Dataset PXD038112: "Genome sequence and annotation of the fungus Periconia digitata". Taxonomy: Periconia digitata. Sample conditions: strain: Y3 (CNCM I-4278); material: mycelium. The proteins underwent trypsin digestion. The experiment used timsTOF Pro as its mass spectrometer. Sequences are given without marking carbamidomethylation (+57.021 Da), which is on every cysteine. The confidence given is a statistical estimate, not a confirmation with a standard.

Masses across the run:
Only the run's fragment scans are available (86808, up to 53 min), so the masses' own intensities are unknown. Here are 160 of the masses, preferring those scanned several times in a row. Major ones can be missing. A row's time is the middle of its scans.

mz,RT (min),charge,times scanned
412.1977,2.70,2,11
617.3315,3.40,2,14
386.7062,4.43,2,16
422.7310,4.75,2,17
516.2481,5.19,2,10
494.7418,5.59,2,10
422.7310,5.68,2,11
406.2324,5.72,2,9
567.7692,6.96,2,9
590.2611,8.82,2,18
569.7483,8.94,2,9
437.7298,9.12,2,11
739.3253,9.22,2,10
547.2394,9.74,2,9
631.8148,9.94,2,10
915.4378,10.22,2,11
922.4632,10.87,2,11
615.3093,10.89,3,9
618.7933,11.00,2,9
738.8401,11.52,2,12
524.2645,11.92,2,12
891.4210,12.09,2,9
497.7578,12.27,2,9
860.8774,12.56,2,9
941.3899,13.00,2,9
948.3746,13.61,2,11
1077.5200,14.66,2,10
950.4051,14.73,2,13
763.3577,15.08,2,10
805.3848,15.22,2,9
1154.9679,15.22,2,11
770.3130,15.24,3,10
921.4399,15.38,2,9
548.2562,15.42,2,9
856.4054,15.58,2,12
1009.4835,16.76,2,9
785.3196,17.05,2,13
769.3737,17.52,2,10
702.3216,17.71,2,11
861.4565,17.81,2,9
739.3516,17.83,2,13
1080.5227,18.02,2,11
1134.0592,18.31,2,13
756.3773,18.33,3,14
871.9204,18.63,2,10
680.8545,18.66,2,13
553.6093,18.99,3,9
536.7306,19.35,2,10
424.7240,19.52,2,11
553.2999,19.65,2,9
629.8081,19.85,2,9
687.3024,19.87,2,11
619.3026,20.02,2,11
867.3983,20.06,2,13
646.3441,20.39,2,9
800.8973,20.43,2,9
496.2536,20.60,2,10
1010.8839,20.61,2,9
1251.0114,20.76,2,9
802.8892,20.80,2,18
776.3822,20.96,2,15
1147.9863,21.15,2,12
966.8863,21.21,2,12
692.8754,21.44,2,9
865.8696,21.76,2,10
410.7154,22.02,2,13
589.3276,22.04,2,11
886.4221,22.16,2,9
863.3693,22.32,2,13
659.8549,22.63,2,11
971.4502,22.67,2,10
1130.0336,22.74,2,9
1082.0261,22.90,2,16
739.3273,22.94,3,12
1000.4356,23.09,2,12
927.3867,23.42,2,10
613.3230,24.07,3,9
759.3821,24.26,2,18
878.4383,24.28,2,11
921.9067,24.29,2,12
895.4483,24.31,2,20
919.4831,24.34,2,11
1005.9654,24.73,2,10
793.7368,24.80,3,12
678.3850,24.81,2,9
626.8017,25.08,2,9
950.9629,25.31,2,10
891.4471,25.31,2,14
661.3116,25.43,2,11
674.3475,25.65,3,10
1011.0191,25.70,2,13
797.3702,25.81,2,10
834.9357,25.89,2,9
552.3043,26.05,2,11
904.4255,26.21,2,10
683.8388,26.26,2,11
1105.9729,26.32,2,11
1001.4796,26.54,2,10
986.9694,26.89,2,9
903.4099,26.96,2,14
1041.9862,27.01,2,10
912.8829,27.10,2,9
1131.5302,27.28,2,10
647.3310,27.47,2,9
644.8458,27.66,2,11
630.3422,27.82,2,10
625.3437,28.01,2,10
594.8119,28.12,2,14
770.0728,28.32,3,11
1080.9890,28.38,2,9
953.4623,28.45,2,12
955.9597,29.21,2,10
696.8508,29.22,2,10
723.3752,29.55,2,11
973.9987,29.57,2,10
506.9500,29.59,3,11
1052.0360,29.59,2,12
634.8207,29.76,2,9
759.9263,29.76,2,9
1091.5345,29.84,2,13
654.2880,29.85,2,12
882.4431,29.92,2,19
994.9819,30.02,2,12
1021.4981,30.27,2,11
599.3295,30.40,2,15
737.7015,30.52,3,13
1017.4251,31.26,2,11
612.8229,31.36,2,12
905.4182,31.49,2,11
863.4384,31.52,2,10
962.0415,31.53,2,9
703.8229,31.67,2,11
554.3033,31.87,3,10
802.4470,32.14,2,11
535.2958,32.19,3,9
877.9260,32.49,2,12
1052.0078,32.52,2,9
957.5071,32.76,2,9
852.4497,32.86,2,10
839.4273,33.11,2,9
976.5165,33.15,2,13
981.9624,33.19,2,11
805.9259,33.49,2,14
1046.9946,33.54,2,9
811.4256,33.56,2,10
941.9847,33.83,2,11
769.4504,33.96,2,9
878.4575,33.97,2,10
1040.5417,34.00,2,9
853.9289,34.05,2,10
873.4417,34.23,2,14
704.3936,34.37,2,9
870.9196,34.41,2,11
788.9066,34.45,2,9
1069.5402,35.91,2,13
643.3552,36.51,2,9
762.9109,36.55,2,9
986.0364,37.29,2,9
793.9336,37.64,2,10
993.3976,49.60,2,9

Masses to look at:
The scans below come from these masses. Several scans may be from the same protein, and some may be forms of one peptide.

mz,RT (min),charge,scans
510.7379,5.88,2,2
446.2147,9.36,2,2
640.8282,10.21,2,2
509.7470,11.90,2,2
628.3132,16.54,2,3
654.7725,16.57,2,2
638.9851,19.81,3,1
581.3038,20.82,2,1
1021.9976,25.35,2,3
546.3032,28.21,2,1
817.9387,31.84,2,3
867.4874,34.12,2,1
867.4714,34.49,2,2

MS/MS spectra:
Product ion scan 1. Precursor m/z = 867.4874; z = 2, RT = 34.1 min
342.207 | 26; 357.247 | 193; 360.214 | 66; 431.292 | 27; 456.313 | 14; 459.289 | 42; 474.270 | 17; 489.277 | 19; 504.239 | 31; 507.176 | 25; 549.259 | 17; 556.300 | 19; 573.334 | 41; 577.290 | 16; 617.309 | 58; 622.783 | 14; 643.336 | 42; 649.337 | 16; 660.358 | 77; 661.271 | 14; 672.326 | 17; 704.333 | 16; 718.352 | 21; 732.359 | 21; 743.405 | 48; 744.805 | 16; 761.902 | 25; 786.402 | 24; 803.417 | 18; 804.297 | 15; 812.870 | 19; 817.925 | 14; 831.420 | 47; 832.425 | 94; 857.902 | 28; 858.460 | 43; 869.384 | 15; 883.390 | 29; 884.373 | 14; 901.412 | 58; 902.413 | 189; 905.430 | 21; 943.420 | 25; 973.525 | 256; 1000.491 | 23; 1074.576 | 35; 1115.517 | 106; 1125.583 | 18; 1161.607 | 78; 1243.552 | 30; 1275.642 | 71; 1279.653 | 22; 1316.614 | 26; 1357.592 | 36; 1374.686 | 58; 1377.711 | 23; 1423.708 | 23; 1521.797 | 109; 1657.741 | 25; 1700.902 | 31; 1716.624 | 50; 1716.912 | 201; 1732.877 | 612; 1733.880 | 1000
Best hit: VLFVNSTPQEYVPLK (highly likely)
Protein: Uncharacterized protein (PDIGIT_LOCUS5142, A0A9W4U9F7)
Marked peaks: 357.247 = y3; 456.313 = y4; 459.289 = b4; 474.270 = LFVN internal; 556.300 = b5-NH3; 573.334 = b5; 643.336 = b6-NH3; 660.358 = b6; 743.405 = b7-H2O; 817.925 = y14++; 858.460 = b8; 973.525 = y8; 1074.576 = y9; 1161.607 = y10; 1275.642 = y11; 1377.711 = b12; 1521.797 = y13
Apparently also in the isolation window: ILDFQDVPNWENNK, charge 2, m/z 866.42; its peaks: 504.239 = y4; 831.420 = b7; 901.412 = y7; 1243.552 = y10

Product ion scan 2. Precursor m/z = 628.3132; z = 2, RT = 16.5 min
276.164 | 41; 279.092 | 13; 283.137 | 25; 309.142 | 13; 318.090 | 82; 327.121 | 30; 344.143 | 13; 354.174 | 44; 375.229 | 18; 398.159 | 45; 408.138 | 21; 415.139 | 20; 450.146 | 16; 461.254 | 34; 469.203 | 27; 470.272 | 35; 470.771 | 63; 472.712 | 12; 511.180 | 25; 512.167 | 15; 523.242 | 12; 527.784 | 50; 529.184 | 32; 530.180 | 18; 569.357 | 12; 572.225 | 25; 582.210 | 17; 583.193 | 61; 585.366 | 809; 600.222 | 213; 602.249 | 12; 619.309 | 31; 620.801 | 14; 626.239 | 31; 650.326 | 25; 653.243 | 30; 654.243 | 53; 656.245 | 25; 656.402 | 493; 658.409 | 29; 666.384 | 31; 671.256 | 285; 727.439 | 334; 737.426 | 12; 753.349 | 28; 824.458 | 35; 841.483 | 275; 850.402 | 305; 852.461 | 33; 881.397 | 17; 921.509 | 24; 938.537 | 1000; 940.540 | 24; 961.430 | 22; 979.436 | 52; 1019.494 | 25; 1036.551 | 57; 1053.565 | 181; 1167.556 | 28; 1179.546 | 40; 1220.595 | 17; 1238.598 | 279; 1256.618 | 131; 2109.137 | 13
Best hit: SDDPNAAPLVTR (almost certain)
Protein: Uncharacterized protein (PDIGIT_LOCUS5142, A0A9W4U9F7)
Marked peaks: 276.164 = y2; 283.137 = PNA internal; 318.090 = b3; 354.174 = PNAA internal; 375.229 = y3; 415.139 = b4; 461.254 = y9-NH3++; 511.180 = b5-H2O; 529.184 = b5; 572.225 = a6; 582.210 = b6-H2O; 583.193 = b6-NH3; 585.366 = y5; 600.222 = b6; 619.309 = p-H2O++; 653.243 = b7-H2O; 656.402 = y6; 671.256 = b7; 727.439 = y7; 824.458 = y8-NH3; 841.483 = y8; 881.397 = b9; 921.509 = y9-NH3; 938.537 = y9; 1053.565 = y10

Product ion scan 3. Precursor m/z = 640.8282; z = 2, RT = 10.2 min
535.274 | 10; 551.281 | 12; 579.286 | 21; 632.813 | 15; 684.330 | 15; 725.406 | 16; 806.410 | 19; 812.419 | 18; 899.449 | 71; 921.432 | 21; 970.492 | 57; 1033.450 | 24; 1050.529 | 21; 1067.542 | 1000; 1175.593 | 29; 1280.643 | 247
Best hit: NVPASSHVNLDK (highly likely)
Protein: Uncharacterized protein (PDIGIT_LOCUS5142, A0A9W4U9F7)
Marked peaks: 579.286 = PASSHV internal; 812.419 = y7; 899.449 = y8; 970.492 = y9; 1050.529 = y10-NH3; 1067.542 = y10

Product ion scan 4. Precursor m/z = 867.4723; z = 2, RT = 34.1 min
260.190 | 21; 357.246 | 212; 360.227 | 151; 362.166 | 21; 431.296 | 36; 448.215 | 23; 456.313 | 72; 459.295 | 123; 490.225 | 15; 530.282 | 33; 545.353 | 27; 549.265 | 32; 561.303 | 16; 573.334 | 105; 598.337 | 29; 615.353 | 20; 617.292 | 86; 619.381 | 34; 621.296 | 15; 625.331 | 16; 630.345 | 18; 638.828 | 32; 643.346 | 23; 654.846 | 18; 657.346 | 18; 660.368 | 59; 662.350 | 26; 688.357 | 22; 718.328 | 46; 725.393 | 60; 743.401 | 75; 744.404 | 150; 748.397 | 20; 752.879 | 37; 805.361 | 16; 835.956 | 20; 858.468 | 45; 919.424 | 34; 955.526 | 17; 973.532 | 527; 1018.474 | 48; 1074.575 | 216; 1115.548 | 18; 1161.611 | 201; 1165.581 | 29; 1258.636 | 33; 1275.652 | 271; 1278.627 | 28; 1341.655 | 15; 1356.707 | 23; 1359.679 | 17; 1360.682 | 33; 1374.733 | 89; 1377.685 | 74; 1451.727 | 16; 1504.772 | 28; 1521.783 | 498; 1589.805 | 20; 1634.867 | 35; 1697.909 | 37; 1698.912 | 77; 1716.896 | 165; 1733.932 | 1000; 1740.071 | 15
Same precursor as scan 1 and at about the same time. The peaks in common include scan 1's b12, y3, y4, y8, y9, y10, y11 and y13.
Best hit: VLFVNSTPQEYVPLK (almost certain)
Protein: Uncharacterized protein (PDIGIT_LOCUS5142, A0A9W4U9F7)
Marked peaks: 357.246 = y3; 360.227 = b3; 431.296 = a4; 448.215 = FVNS internal; 456.313 = y4; 459.295 = b4; 573.334 = b5; 617.292 = PQEYV internal; 619.381 = y5; 643.346 = b6-NH3; 660.368 = b6; 743.401 = b7-H2O; 752.879 = y13-NH3++; 858.468 = b8; 955.526 = y8-H2O; 973.532 = y8; 1074.575 = y9; 1161.611 = y10; 1258.636 = y11-NH3; 1275.652 = y11; 1278.627 = b11; 1356.707 = y12-H2O; 1359.679 = b12-H2O; 1360.682 = b12-NH3; 1374.733 = y12; 1377.685 = b12; 1504.772 = y13-NH3; 1521.783 = y13; 1634.867 = y14; 1733.932 = p

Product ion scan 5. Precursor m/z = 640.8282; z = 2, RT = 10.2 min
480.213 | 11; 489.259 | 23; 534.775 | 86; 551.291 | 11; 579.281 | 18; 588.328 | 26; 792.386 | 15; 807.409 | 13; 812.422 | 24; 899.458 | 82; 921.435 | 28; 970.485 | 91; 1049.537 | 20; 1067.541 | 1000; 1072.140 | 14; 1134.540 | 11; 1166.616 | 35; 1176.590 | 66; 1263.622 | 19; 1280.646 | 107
The same precursor as scan 3 and at about the same time. The peaks in common include scan 3's y7, y8, y9 and y10.
Best hit: NVPASSHVNLDK (almost certain)
Protein: Uncharacterized protein (PDIGIT_LOCUS5142, A0A9W4U9F7)
Marked peaks: 480.213 = PASSH internal; 489.259 = y4; 579.281 = PASSHV internal; 588.328 = y5; 792.386 = b8; 812.422 = y7; 899.458 = y8; 970.485 = y9; 1049.537 = y10-H2O; 1067.541 = y10; 1134.540 = b11; 1166.616 = y11; 1280.646 = p

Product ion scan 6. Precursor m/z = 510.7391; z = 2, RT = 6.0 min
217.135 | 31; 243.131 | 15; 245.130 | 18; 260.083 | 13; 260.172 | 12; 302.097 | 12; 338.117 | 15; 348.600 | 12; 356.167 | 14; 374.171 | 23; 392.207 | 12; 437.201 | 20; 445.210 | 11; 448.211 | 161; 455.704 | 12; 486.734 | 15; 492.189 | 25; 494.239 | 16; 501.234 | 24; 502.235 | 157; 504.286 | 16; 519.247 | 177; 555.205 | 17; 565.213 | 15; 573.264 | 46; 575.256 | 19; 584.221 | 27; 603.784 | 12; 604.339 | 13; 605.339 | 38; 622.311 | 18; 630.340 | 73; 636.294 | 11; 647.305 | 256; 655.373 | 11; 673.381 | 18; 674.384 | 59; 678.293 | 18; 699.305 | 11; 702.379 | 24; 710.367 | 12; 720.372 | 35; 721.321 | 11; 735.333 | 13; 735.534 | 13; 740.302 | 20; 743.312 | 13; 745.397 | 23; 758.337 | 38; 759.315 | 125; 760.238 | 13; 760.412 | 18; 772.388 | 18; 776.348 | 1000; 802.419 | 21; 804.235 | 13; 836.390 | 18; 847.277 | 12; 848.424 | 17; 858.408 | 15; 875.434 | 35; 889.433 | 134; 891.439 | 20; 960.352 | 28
Best hit: MIEQAGSER (almost certain)
Protein: Uncharacterized protein (PDIGIT_LOCUS5142, A0A9W4U9F7)
Marked peaks: 217.135 = a2; 243.131 = IE internal; 245.130 = b2; 374.171 = b3; 448.211 = y4; 501.234 = y5-H2O; 519.247 = y5; 573.264 = b5; 647.305 = y6; 699.305 = b7-H2O; 758.337 = y7-H2O; 759.315 = y7-NH3; 776.348 = y7; 889.433 = y8

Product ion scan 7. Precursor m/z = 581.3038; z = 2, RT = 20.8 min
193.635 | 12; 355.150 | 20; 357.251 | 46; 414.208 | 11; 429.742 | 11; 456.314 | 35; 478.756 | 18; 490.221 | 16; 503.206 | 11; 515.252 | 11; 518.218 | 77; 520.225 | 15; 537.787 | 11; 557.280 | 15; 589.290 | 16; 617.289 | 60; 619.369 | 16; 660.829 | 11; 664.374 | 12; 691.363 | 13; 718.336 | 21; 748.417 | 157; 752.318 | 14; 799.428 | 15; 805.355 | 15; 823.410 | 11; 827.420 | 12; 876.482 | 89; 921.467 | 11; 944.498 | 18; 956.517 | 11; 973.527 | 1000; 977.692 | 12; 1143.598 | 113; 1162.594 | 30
Relative to scan 4, this peptide measures about 572.34 Da lighter. The peaks in common include scan 4's y3, y4, y5 and y8. Moved by the same mass: that scan's b12 to 805.355 (b7 here).
Best hit: STPQEYVPLK (almost certain)
Protein: Uncharacterized protein (PDIGIT_LOCUS5142, A0A9W4U9F7)
Marked peaks: 357.251 = y3; 429.742 = y7-H2O++; 456.314 = y4; 478.756 = y8-NH3++; 518.218 = PQEY internal; 537.787 = y9++; 617.289 = PQEYV internal; 619.369 = y5; 748.417 = y6; 805.355 = b7; 876.482 = y7; 956.517 = y8-NH3; 973.527 = y8

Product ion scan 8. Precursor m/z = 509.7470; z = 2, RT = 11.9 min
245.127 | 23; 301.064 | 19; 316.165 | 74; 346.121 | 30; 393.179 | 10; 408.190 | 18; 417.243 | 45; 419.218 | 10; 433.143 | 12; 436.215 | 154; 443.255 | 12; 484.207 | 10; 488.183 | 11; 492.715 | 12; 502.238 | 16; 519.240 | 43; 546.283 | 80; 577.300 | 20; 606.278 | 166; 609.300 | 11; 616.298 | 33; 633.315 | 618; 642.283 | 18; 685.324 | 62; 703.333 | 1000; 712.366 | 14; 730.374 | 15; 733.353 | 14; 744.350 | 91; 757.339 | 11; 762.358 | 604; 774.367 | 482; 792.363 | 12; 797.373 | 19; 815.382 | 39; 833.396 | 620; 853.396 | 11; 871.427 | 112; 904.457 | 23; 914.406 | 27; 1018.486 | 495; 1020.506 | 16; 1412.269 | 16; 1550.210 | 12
Best hit: FPAPSTENR (almost certain)
Protein: Uncharacterized protein (PDIGIT_LOCUS5142, A0A9W4U9F7)
Marked peaks: 245.127 = b2; 316.165 = b3; 436.215 = y8++; 519.240 = y4; 606.278 = y5; 685.324 = y6-H2O; 703.333 = y6; 757.339 = y7-NH3; 774.367 = y7; 853.396 = y8-H2O; 871.427 = y8; 1018.486 = p
Apparently also in the isolation window: DAAESELER, charge 2, m/z 510.23; its peaks: 417.243 = y3; 546.283 = y4; 633.315 = y5; 762.358 = y6; 833.396 = y7

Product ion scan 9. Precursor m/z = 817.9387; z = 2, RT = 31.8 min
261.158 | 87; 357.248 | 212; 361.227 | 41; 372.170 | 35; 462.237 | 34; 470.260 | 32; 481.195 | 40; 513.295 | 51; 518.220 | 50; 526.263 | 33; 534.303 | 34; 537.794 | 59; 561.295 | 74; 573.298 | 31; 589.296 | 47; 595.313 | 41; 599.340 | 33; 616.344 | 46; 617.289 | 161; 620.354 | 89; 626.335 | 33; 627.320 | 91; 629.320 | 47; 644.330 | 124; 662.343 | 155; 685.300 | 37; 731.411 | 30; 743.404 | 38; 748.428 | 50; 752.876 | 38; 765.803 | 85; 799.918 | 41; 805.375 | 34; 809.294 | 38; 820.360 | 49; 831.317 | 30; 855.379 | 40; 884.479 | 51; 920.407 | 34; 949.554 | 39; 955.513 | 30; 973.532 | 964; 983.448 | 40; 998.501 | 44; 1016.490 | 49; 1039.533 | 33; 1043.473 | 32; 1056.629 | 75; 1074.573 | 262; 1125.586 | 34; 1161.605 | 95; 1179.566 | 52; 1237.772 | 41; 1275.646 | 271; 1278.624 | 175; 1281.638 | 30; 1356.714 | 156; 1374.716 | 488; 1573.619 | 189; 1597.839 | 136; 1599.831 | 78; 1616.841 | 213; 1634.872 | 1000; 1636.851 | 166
Against scan 4, this peptide measures about 99.07 Da lighter. Shared peaks include scan 4's y3, y8, y9, y10, y11 and y12. Shifted by that mass: scan 4's b3 to 261.158 (b2 here), b6 to 561.295 (b5 here), b11 to 1179.566 (b10 here), b12 to 1278.624 (b11 here).
Best hit: LFVNSTPQEYVPLK (almost certain)
Protein: Uncharacterized protein (PDIGIT_LOCUS5142, A0A9W4U9F7)
Marked peaks: 261.158 = b2; 357.248 = y3; 518.220 = PQEY internal; 537.794 = y9++; 561.295 = b5; 617.289 = PQEYV internal; 629.320 = y11-H2O++; 644.330 = b6-H2O; 662.343 = b6; 748.428 = y6; 752.876 = y13-NH3++; 955.513 = y8-H2O; 973.532 = y8; 998.501 = b9-H2O; 1016.490 = b9; 1074.573 = y9; 1161.605 = y10; 1179.566 = b10; 1275.646 = y11; 1278.624 = b11; 1356.714 = y12-H2O; 1374.716 = y12; 1634.872 = p

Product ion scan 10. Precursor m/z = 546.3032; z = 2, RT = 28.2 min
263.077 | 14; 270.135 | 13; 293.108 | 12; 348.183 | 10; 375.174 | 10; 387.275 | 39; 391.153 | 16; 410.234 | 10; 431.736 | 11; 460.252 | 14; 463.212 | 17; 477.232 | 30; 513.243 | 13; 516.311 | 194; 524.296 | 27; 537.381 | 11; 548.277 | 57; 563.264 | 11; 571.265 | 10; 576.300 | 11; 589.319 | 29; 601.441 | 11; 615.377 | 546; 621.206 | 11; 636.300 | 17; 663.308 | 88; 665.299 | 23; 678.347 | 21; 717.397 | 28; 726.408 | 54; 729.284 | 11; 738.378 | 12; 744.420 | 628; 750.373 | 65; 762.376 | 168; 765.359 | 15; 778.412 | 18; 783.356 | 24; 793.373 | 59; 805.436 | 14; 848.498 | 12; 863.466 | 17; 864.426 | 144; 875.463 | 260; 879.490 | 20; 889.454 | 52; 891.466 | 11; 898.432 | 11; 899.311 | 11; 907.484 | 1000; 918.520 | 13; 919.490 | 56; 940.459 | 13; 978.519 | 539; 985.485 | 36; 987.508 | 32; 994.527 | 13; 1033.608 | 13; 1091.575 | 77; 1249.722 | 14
Best hit: LAYEVEVLR (almost certain)
Protein: Uncharacterized protein (PDIGIT_LOCUS3667, A0A9W4U7U5)
Marked peaks: 477.232 = b4; 516.311 = y4; 576.300 = b5; 615.377 = y5; 726.408 = y6-H2O; 744.420 = y6; 907.484 = y7; 978.519 = y8

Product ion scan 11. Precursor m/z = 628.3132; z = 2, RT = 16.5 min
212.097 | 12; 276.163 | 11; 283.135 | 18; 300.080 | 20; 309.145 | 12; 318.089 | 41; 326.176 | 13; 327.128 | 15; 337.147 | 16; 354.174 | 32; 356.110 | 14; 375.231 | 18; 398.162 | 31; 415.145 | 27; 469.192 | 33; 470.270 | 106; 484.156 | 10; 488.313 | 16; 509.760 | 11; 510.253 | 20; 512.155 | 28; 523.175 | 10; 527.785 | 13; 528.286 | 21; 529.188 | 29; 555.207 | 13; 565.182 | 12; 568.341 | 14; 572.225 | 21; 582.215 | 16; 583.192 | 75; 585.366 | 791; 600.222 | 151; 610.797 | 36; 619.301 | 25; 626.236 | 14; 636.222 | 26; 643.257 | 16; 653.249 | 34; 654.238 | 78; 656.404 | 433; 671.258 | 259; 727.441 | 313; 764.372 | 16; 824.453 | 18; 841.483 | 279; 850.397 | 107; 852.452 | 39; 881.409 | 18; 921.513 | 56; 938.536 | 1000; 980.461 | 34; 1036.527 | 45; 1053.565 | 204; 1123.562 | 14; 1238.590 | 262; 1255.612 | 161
Same precursor as scan 2 and at about the same time. Recurring here: scan 2's y2, y3, y5, y6, y7, y8, y9 and y10.
Best hit: SDDPNAAPLVTR (almost certain)
Protein: Uncharacterized protein (PDIGIT_LOCUS5142, A0A9W4U9F7)
Marked peaks: 276.163 = y2; 300.080 = b3-H2O; 318.089 = b3; 327.128 = DPN internal; 354.174 = PNAA internal; 375.231 = y3; 398.162 = DPNA internal; 415.145 = b4; 488.313 = y4; 512.155 = b5-NH3; 529.188 = b5; 568.341 = y5-NH3; 572.225 = a6; 582.215 = b6-H2O; 583.192 = b6-NH3; 585.366 = y5; 600.222 = b6; 619.301 = p-H2O++; 653.249 = b7-H2O; 654.238 = b7-NH3; 656.404 = y6; 671.258 = b7; 727.441 = y7; 824.453 = y8-NH3; 841.483 = y8; 881.409 = b9; 921.513 = y9-NH3; 938.536 = y9; 980.461 = b10; 1036.527 = y10-NH3; 1053.565 = y10; 1255.612 = p

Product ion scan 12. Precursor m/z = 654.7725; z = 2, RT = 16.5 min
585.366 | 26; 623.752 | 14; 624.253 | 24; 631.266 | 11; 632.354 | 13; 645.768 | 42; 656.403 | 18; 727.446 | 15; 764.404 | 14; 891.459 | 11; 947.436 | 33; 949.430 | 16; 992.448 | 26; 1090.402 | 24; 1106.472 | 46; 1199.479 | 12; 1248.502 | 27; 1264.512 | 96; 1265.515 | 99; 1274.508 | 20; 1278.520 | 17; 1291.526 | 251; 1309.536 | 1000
Best hit: SDDPNAAPLVTR plus an iron(III) ion in place of three protons (+52.911 Da), site not determined (about even)
Protein: Uncharacterized protein (PDIGIT_LOCUS5142, A0A9W4U9F7), if the peptide is right
Marked peaks: 585.366 = y5; 645.768 = p-H2O++; 656.403 = y6; 727.446 = y7; 1106.472 = y10

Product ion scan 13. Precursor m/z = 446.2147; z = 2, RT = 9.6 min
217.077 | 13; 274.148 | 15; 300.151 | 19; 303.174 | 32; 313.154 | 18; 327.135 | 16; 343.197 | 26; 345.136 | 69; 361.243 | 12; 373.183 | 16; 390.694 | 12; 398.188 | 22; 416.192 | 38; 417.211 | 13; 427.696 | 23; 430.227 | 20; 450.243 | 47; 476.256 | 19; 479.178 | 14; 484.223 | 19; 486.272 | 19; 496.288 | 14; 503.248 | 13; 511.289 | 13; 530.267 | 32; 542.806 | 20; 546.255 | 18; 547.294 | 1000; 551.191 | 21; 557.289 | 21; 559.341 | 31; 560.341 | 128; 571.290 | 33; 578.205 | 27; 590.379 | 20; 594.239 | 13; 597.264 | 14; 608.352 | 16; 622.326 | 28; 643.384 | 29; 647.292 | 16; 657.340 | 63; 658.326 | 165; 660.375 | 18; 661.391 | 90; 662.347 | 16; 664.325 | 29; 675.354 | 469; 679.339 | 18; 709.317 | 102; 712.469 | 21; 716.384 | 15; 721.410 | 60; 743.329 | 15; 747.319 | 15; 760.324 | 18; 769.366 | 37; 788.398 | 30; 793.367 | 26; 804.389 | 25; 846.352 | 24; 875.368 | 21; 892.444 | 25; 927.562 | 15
Best hit: SEQPFQR (almost certain)
Protein: Uncharacterized protein (PDIGIT_LOCUS5142, A0A9W4U9F7)
Marked peaks: 217.077 = b2; 274.148 = y4++; 303.174 = y2; 345.136 = b3; 373.183 = QPF internal; 450.243 = y3; 530.267 = y4-NH3; 547.294 = y4; 658.326 = y5-NH3; 675.354 = y5; 804.389 = y6

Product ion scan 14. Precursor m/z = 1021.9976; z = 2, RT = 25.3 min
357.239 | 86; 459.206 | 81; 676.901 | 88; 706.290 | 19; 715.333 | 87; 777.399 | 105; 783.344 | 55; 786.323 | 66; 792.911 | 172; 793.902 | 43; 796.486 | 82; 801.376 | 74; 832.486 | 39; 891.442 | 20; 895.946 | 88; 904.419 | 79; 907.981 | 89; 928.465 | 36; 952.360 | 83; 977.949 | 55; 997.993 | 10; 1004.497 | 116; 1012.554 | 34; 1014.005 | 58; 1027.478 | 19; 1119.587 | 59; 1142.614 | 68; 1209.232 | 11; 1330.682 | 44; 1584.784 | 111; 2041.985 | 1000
Best hit: TEVEPSASTEESPQITPLK (about even)
Protein: Uncharacterized protein (PDIGIT_LOCUS3667, A0A9W4U7U5), if the peptide is right
Marked peaks: 459.206 = b4; 783.344 = b8-H2O; 792.911 = y15++; 796.486 = y7; 801.376 = b8; 1012.554 = y9; 1584.784 = y15

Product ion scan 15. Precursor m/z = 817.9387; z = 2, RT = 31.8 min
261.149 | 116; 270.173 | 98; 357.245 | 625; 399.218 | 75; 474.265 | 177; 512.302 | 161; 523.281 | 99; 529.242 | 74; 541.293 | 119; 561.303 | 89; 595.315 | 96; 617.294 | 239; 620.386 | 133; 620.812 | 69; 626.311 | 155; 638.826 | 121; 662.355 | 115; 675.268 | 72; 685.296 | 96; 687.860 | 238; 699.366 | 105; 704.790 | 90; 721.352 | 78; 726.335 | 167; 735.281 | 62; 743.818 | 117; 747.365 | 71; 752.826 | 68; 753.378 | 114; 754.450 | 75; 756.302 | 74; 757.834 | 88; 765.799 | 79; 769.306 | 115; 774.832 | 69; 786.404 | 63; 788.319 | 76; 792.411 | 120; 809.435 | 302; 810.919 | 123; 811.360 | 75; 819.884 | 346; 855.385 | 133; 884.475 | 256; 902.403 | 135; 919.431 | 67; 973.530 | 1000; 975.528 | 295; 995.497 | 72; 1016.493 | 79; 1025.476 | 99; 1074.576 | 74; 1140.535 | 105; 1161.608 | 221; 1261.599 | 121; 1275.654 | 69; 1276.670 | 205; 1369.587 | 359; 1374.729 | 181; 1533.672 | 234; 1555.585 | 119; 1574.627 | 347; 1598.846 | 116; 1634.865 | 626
The same precursor as scan 9 and at about the same time. Shared peaks include that scan's b6, b9, y3, y8, y9, y10, y11 and y12.
Best hit: LFVNSTPQEYVPLK (almost certain)
Protein: Uncharacterized protein (PDIGIT_LOCUS5142, A0A9W4U9F7)
Marked peaks: 357.245 = y3; 474.265 = b4; 561.303 = b5; 662.355 = b6; 687.860 = y12++; 809.435 = p-NH3++; 973.530 = y8; 1016.493 = b9; 1074.576 = y9; 1161.608 = y10; 1261.599 = b11-NH3; 1275.654 = y11; 1374.729 = y12; 1634.865 = p

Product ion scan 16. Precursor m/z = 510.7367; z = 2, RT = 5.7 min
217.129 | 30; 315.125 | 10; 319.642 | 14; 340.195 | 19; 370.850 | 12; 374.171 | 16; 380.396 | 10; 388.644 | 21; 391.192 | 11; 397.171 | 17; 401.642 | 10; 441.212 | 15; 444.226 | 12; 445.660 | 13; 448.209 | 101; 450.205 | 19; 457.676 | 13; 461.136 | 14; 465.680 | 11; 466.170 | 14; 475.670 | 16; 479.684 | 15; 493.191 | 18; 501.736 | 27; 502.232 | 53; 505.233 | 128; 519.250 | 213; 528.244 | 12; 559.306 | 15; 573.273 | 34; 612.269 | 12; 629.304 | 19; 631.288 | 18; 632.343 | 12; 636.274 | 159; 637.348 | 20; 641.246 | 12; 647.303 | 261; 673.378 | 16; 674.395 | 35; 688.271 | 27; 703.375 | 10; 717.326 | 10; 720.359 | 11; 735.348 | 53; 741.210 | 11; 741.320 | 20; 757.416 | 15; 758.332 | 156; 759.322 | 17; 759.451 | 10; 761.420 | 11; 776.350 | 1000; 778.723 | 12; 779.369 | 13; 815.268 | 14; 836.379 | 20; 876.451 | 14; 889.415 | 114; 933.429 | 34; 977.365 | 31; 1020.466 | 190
The same precursor as scan 6 and at about the same time. Shared peaks include scan 6's b3, b5, y4, y5, y6 and y7.
Best hit: MIEQAGSER (almost certain)
Protein: Uncharacterized protein (PDIGIT_LOCUS5142, A0A9W4U9F7)
Marked peaks: 374.171 = b3; 391.192 = y3; 448.209 = y4; 501.736 = p-H2O++; 502.232 = b4; 519.250 = y5; 573.273 = b5; 612.269 = b6-H2O; 629.304 = y6-H2O; 647.303 = y6; 717.326 = b7; 758.332 = y7-H2O; 759.322 = y7-NH3; 776.350 = y7

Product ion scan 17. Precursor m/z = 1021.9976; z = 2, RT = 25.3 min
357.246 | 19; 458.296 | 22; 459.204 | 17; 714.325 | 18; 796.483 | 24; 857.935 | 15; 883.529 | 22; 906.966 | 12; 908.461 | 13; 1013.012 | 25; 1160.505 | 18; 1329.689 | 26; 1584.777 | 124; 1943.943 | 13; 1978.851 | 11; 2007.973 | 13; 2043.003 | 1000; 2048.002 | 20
Best hit: TEVEPSASTEESPQITPLK (highly likely)
Protein: Uncharacterized protein (PDIGIT_LOCUS3667, A0A9W4U7U5)
Marked peaks: 357.246 = y3; 458.296 = y4; 459.204 = b4; 714.325 = b7; 796.483 = y7; 883.529 = y8; 906.966 = y17++; 1013.012 = p-H2O++; 1160.505 = b11; 1329.689 = y12; 2043.003 = p

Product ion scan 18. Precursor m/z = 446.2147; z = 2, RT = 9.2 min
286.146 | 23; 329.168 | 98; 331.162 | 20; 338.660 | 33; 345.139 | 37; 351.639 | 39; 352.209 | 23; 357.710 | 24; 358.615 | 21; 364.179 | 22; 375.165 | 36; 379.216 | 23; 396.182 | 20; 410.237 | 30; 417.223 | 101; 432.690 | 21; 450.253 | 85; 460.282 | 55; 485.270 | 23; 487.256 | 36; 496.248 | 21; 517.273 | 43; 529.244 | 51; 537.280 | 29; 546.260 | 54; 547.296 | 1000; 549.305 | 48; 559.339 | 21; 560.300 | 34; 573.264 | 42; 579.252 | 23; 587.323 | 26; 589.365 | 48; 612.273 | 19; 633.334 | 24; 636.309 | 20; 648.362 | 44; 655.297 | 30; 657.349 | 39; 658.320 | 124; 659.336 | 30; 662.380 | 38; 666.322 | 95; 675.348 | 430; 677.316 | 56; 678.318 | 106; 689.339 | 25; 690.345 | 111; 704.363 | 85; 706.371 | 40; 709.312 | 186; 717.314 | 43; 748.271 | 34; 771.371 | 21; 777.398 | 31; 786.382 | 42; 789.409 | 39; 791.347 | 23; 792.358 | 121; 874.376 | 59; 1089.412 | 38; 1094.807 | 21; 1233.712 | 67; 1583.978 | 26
Same precursor as scan 13 and at about the same time. The peaks in common include scan 13's b3, y3, y4 and y5.
Best hit: SEQPFQR (highly likely)
Protein: Uncharacterized protein (PDIGIT_LOCUS5142, A0A9W4U9F7)
Marked peaks: 286.146 = y2-NH3; 345.139 = b3; 450.253 = y3; 547.296 = y4; 658.320 = y5-NH3; 675.348 = y5; 717.314 = b6; 786.382 = y6-H2O

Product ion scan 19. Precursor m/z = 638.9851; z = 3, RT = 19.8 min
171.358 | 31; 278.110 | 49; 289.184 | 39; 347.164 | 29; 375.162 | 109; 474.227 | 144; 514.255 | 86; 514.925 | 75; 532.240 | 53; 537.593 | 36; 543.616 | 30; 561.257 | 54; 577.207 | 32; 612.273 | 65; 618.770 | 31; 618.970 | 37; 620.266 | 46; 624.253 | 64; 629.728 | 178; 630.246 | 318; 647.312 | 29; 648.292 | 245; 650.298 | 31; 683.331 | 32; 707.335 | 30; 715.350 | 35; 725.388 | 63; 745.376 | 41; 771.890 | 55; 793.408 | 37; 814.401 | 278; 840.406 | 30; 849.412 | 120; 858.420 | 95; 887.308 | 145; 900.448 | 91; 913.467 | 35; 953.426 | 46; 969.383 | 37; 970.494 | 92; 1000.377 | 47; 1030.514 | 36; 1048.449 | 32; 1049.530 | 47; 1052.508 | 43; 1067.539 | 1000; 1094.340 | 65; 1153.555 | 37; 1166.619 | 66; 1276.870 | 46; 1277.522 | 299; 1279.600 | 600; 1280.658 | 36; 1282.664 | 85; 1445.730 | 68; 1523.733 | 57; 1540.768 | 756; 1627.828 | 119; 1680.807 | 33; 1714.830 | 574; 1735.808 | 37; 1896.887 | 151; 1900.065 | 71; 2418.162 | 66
Relative to scan 5, the neutral mass is about 634.29 Da heavier. The peaks in common include that scan's y9, y10 and y11.
Best hit: TVSSPYNVPASSHVNLDK (highly likely)
Protein: Uncharacterized protein (PDIGIT_LOCUS5142, A0A9W4U9F7)
Marked peaks: 725.388 = y6; 814.401 = y15++; 849.412 = y16-NH3++; 970.494 = y9; 1049.530 = y10-H2O; 1067.539 = y10; 1166.619 = y11; 1280.658 = y12; 1523.733 = b15-NH3; 1540.768 = b15; 1627.828 = y15; 1714.830 = y16

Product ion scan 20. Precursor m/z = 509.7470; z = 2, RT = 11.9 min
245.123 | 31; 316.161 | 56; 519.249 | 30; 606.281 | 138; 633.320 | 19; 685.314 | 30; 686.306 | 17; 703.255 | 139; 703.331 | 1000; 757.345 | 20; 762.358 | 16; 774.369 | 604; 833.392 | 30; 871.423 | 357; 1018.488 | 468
The same precursor as scan 8 and at about the same time. The peaks in common include that scan's b3, y4, y5, y6, y7 and y8.
Best hit: FPAPSTENR (almost certain)
Protein: Uncharacterized protein (PDIGIT_LOCUS5142, A0A9W4U9F7)
Marked peaks: 316.161 = b3; 519.249 = y4; 606.281 = y5; 686.306 = y6-NH3; 703.331 = y6; 757.345 = y7-NH3; 774.369 = y7; 871.423 = y8; 1018.488 = p

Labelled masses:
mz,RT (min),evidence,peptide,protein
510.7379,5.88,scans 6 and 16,MIEQAGSER,Uncharacterized protein (A0A9W4U9F7)
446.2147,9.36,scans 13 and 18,SEQPFQR,Uncharacterized protein (A0A9W4U9F7)
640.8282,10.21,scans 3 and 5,NVPASSHVNLDK,Uncharacterized protein (A0A9W4U9F7)
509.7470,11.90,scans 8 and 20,FPAPSTENR,Uncharacterized protein (A0A9W4U9F7)
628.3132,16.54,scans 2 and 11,SDDPNAAPLVTR,Uncharacterized protein (A0A9W4U9F7)
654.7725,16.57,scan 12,SDDPNAAPLVTR + an iron(III) ion in place of three protons (+52.911 Da) (site open) (only a guess),"Uncharacterized protein (A0A9W4U9F7), if the peptide is right"
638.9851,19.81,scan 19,TVSSPYNVPASSHVNLDK,Uncharacterized protein (A0A9W4U9F7)
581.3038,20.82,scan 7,STPQEYVPLK,Uncharacterized protein (A0A9W4U9F7)
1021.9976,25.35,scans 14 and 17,TEVEPSASTEESPQITPLK,Uncharacterized protein (A0A9W4U7U5)
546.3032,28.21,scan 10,LAYEVEVLR,Uncharacterized protein (A0A9W4U7U5)
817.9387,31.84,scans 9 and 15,LFVNSTPQEYVPLK,Uncharacterized protein (A0A9W4U9F7)
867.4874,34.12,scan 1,VLFVNSTPQEYVPLK,Uncharacterized protein (A0A9W4U9F7)
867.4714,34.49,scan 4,VLFVNSTPQEYVPLK,Uncharacterized protein (A0A9W4U9F7)

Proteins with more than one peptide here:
- Scans 1, 2, 3, 4, 5, 6, 7, 8, 9, 11, 13, 15, 16, 18, 19 and 20: 9 peptides of Uncharacterized protein (PDIGIT_LOCUS5142, A0A9W4U9F7). These scans cover residues 121-132, 154-177, 183-200 and 227-242 of its 246 residues. Scan 12 may belong here too.
- Scans 10 and 17: 2 peptides of Uncharacterized protein (PDIGIT_LOCUS3667, A0A9W4U7U5). These scans cover residues 100-108 and 168-186 of its 361 residues. Scan 14 may belong here too.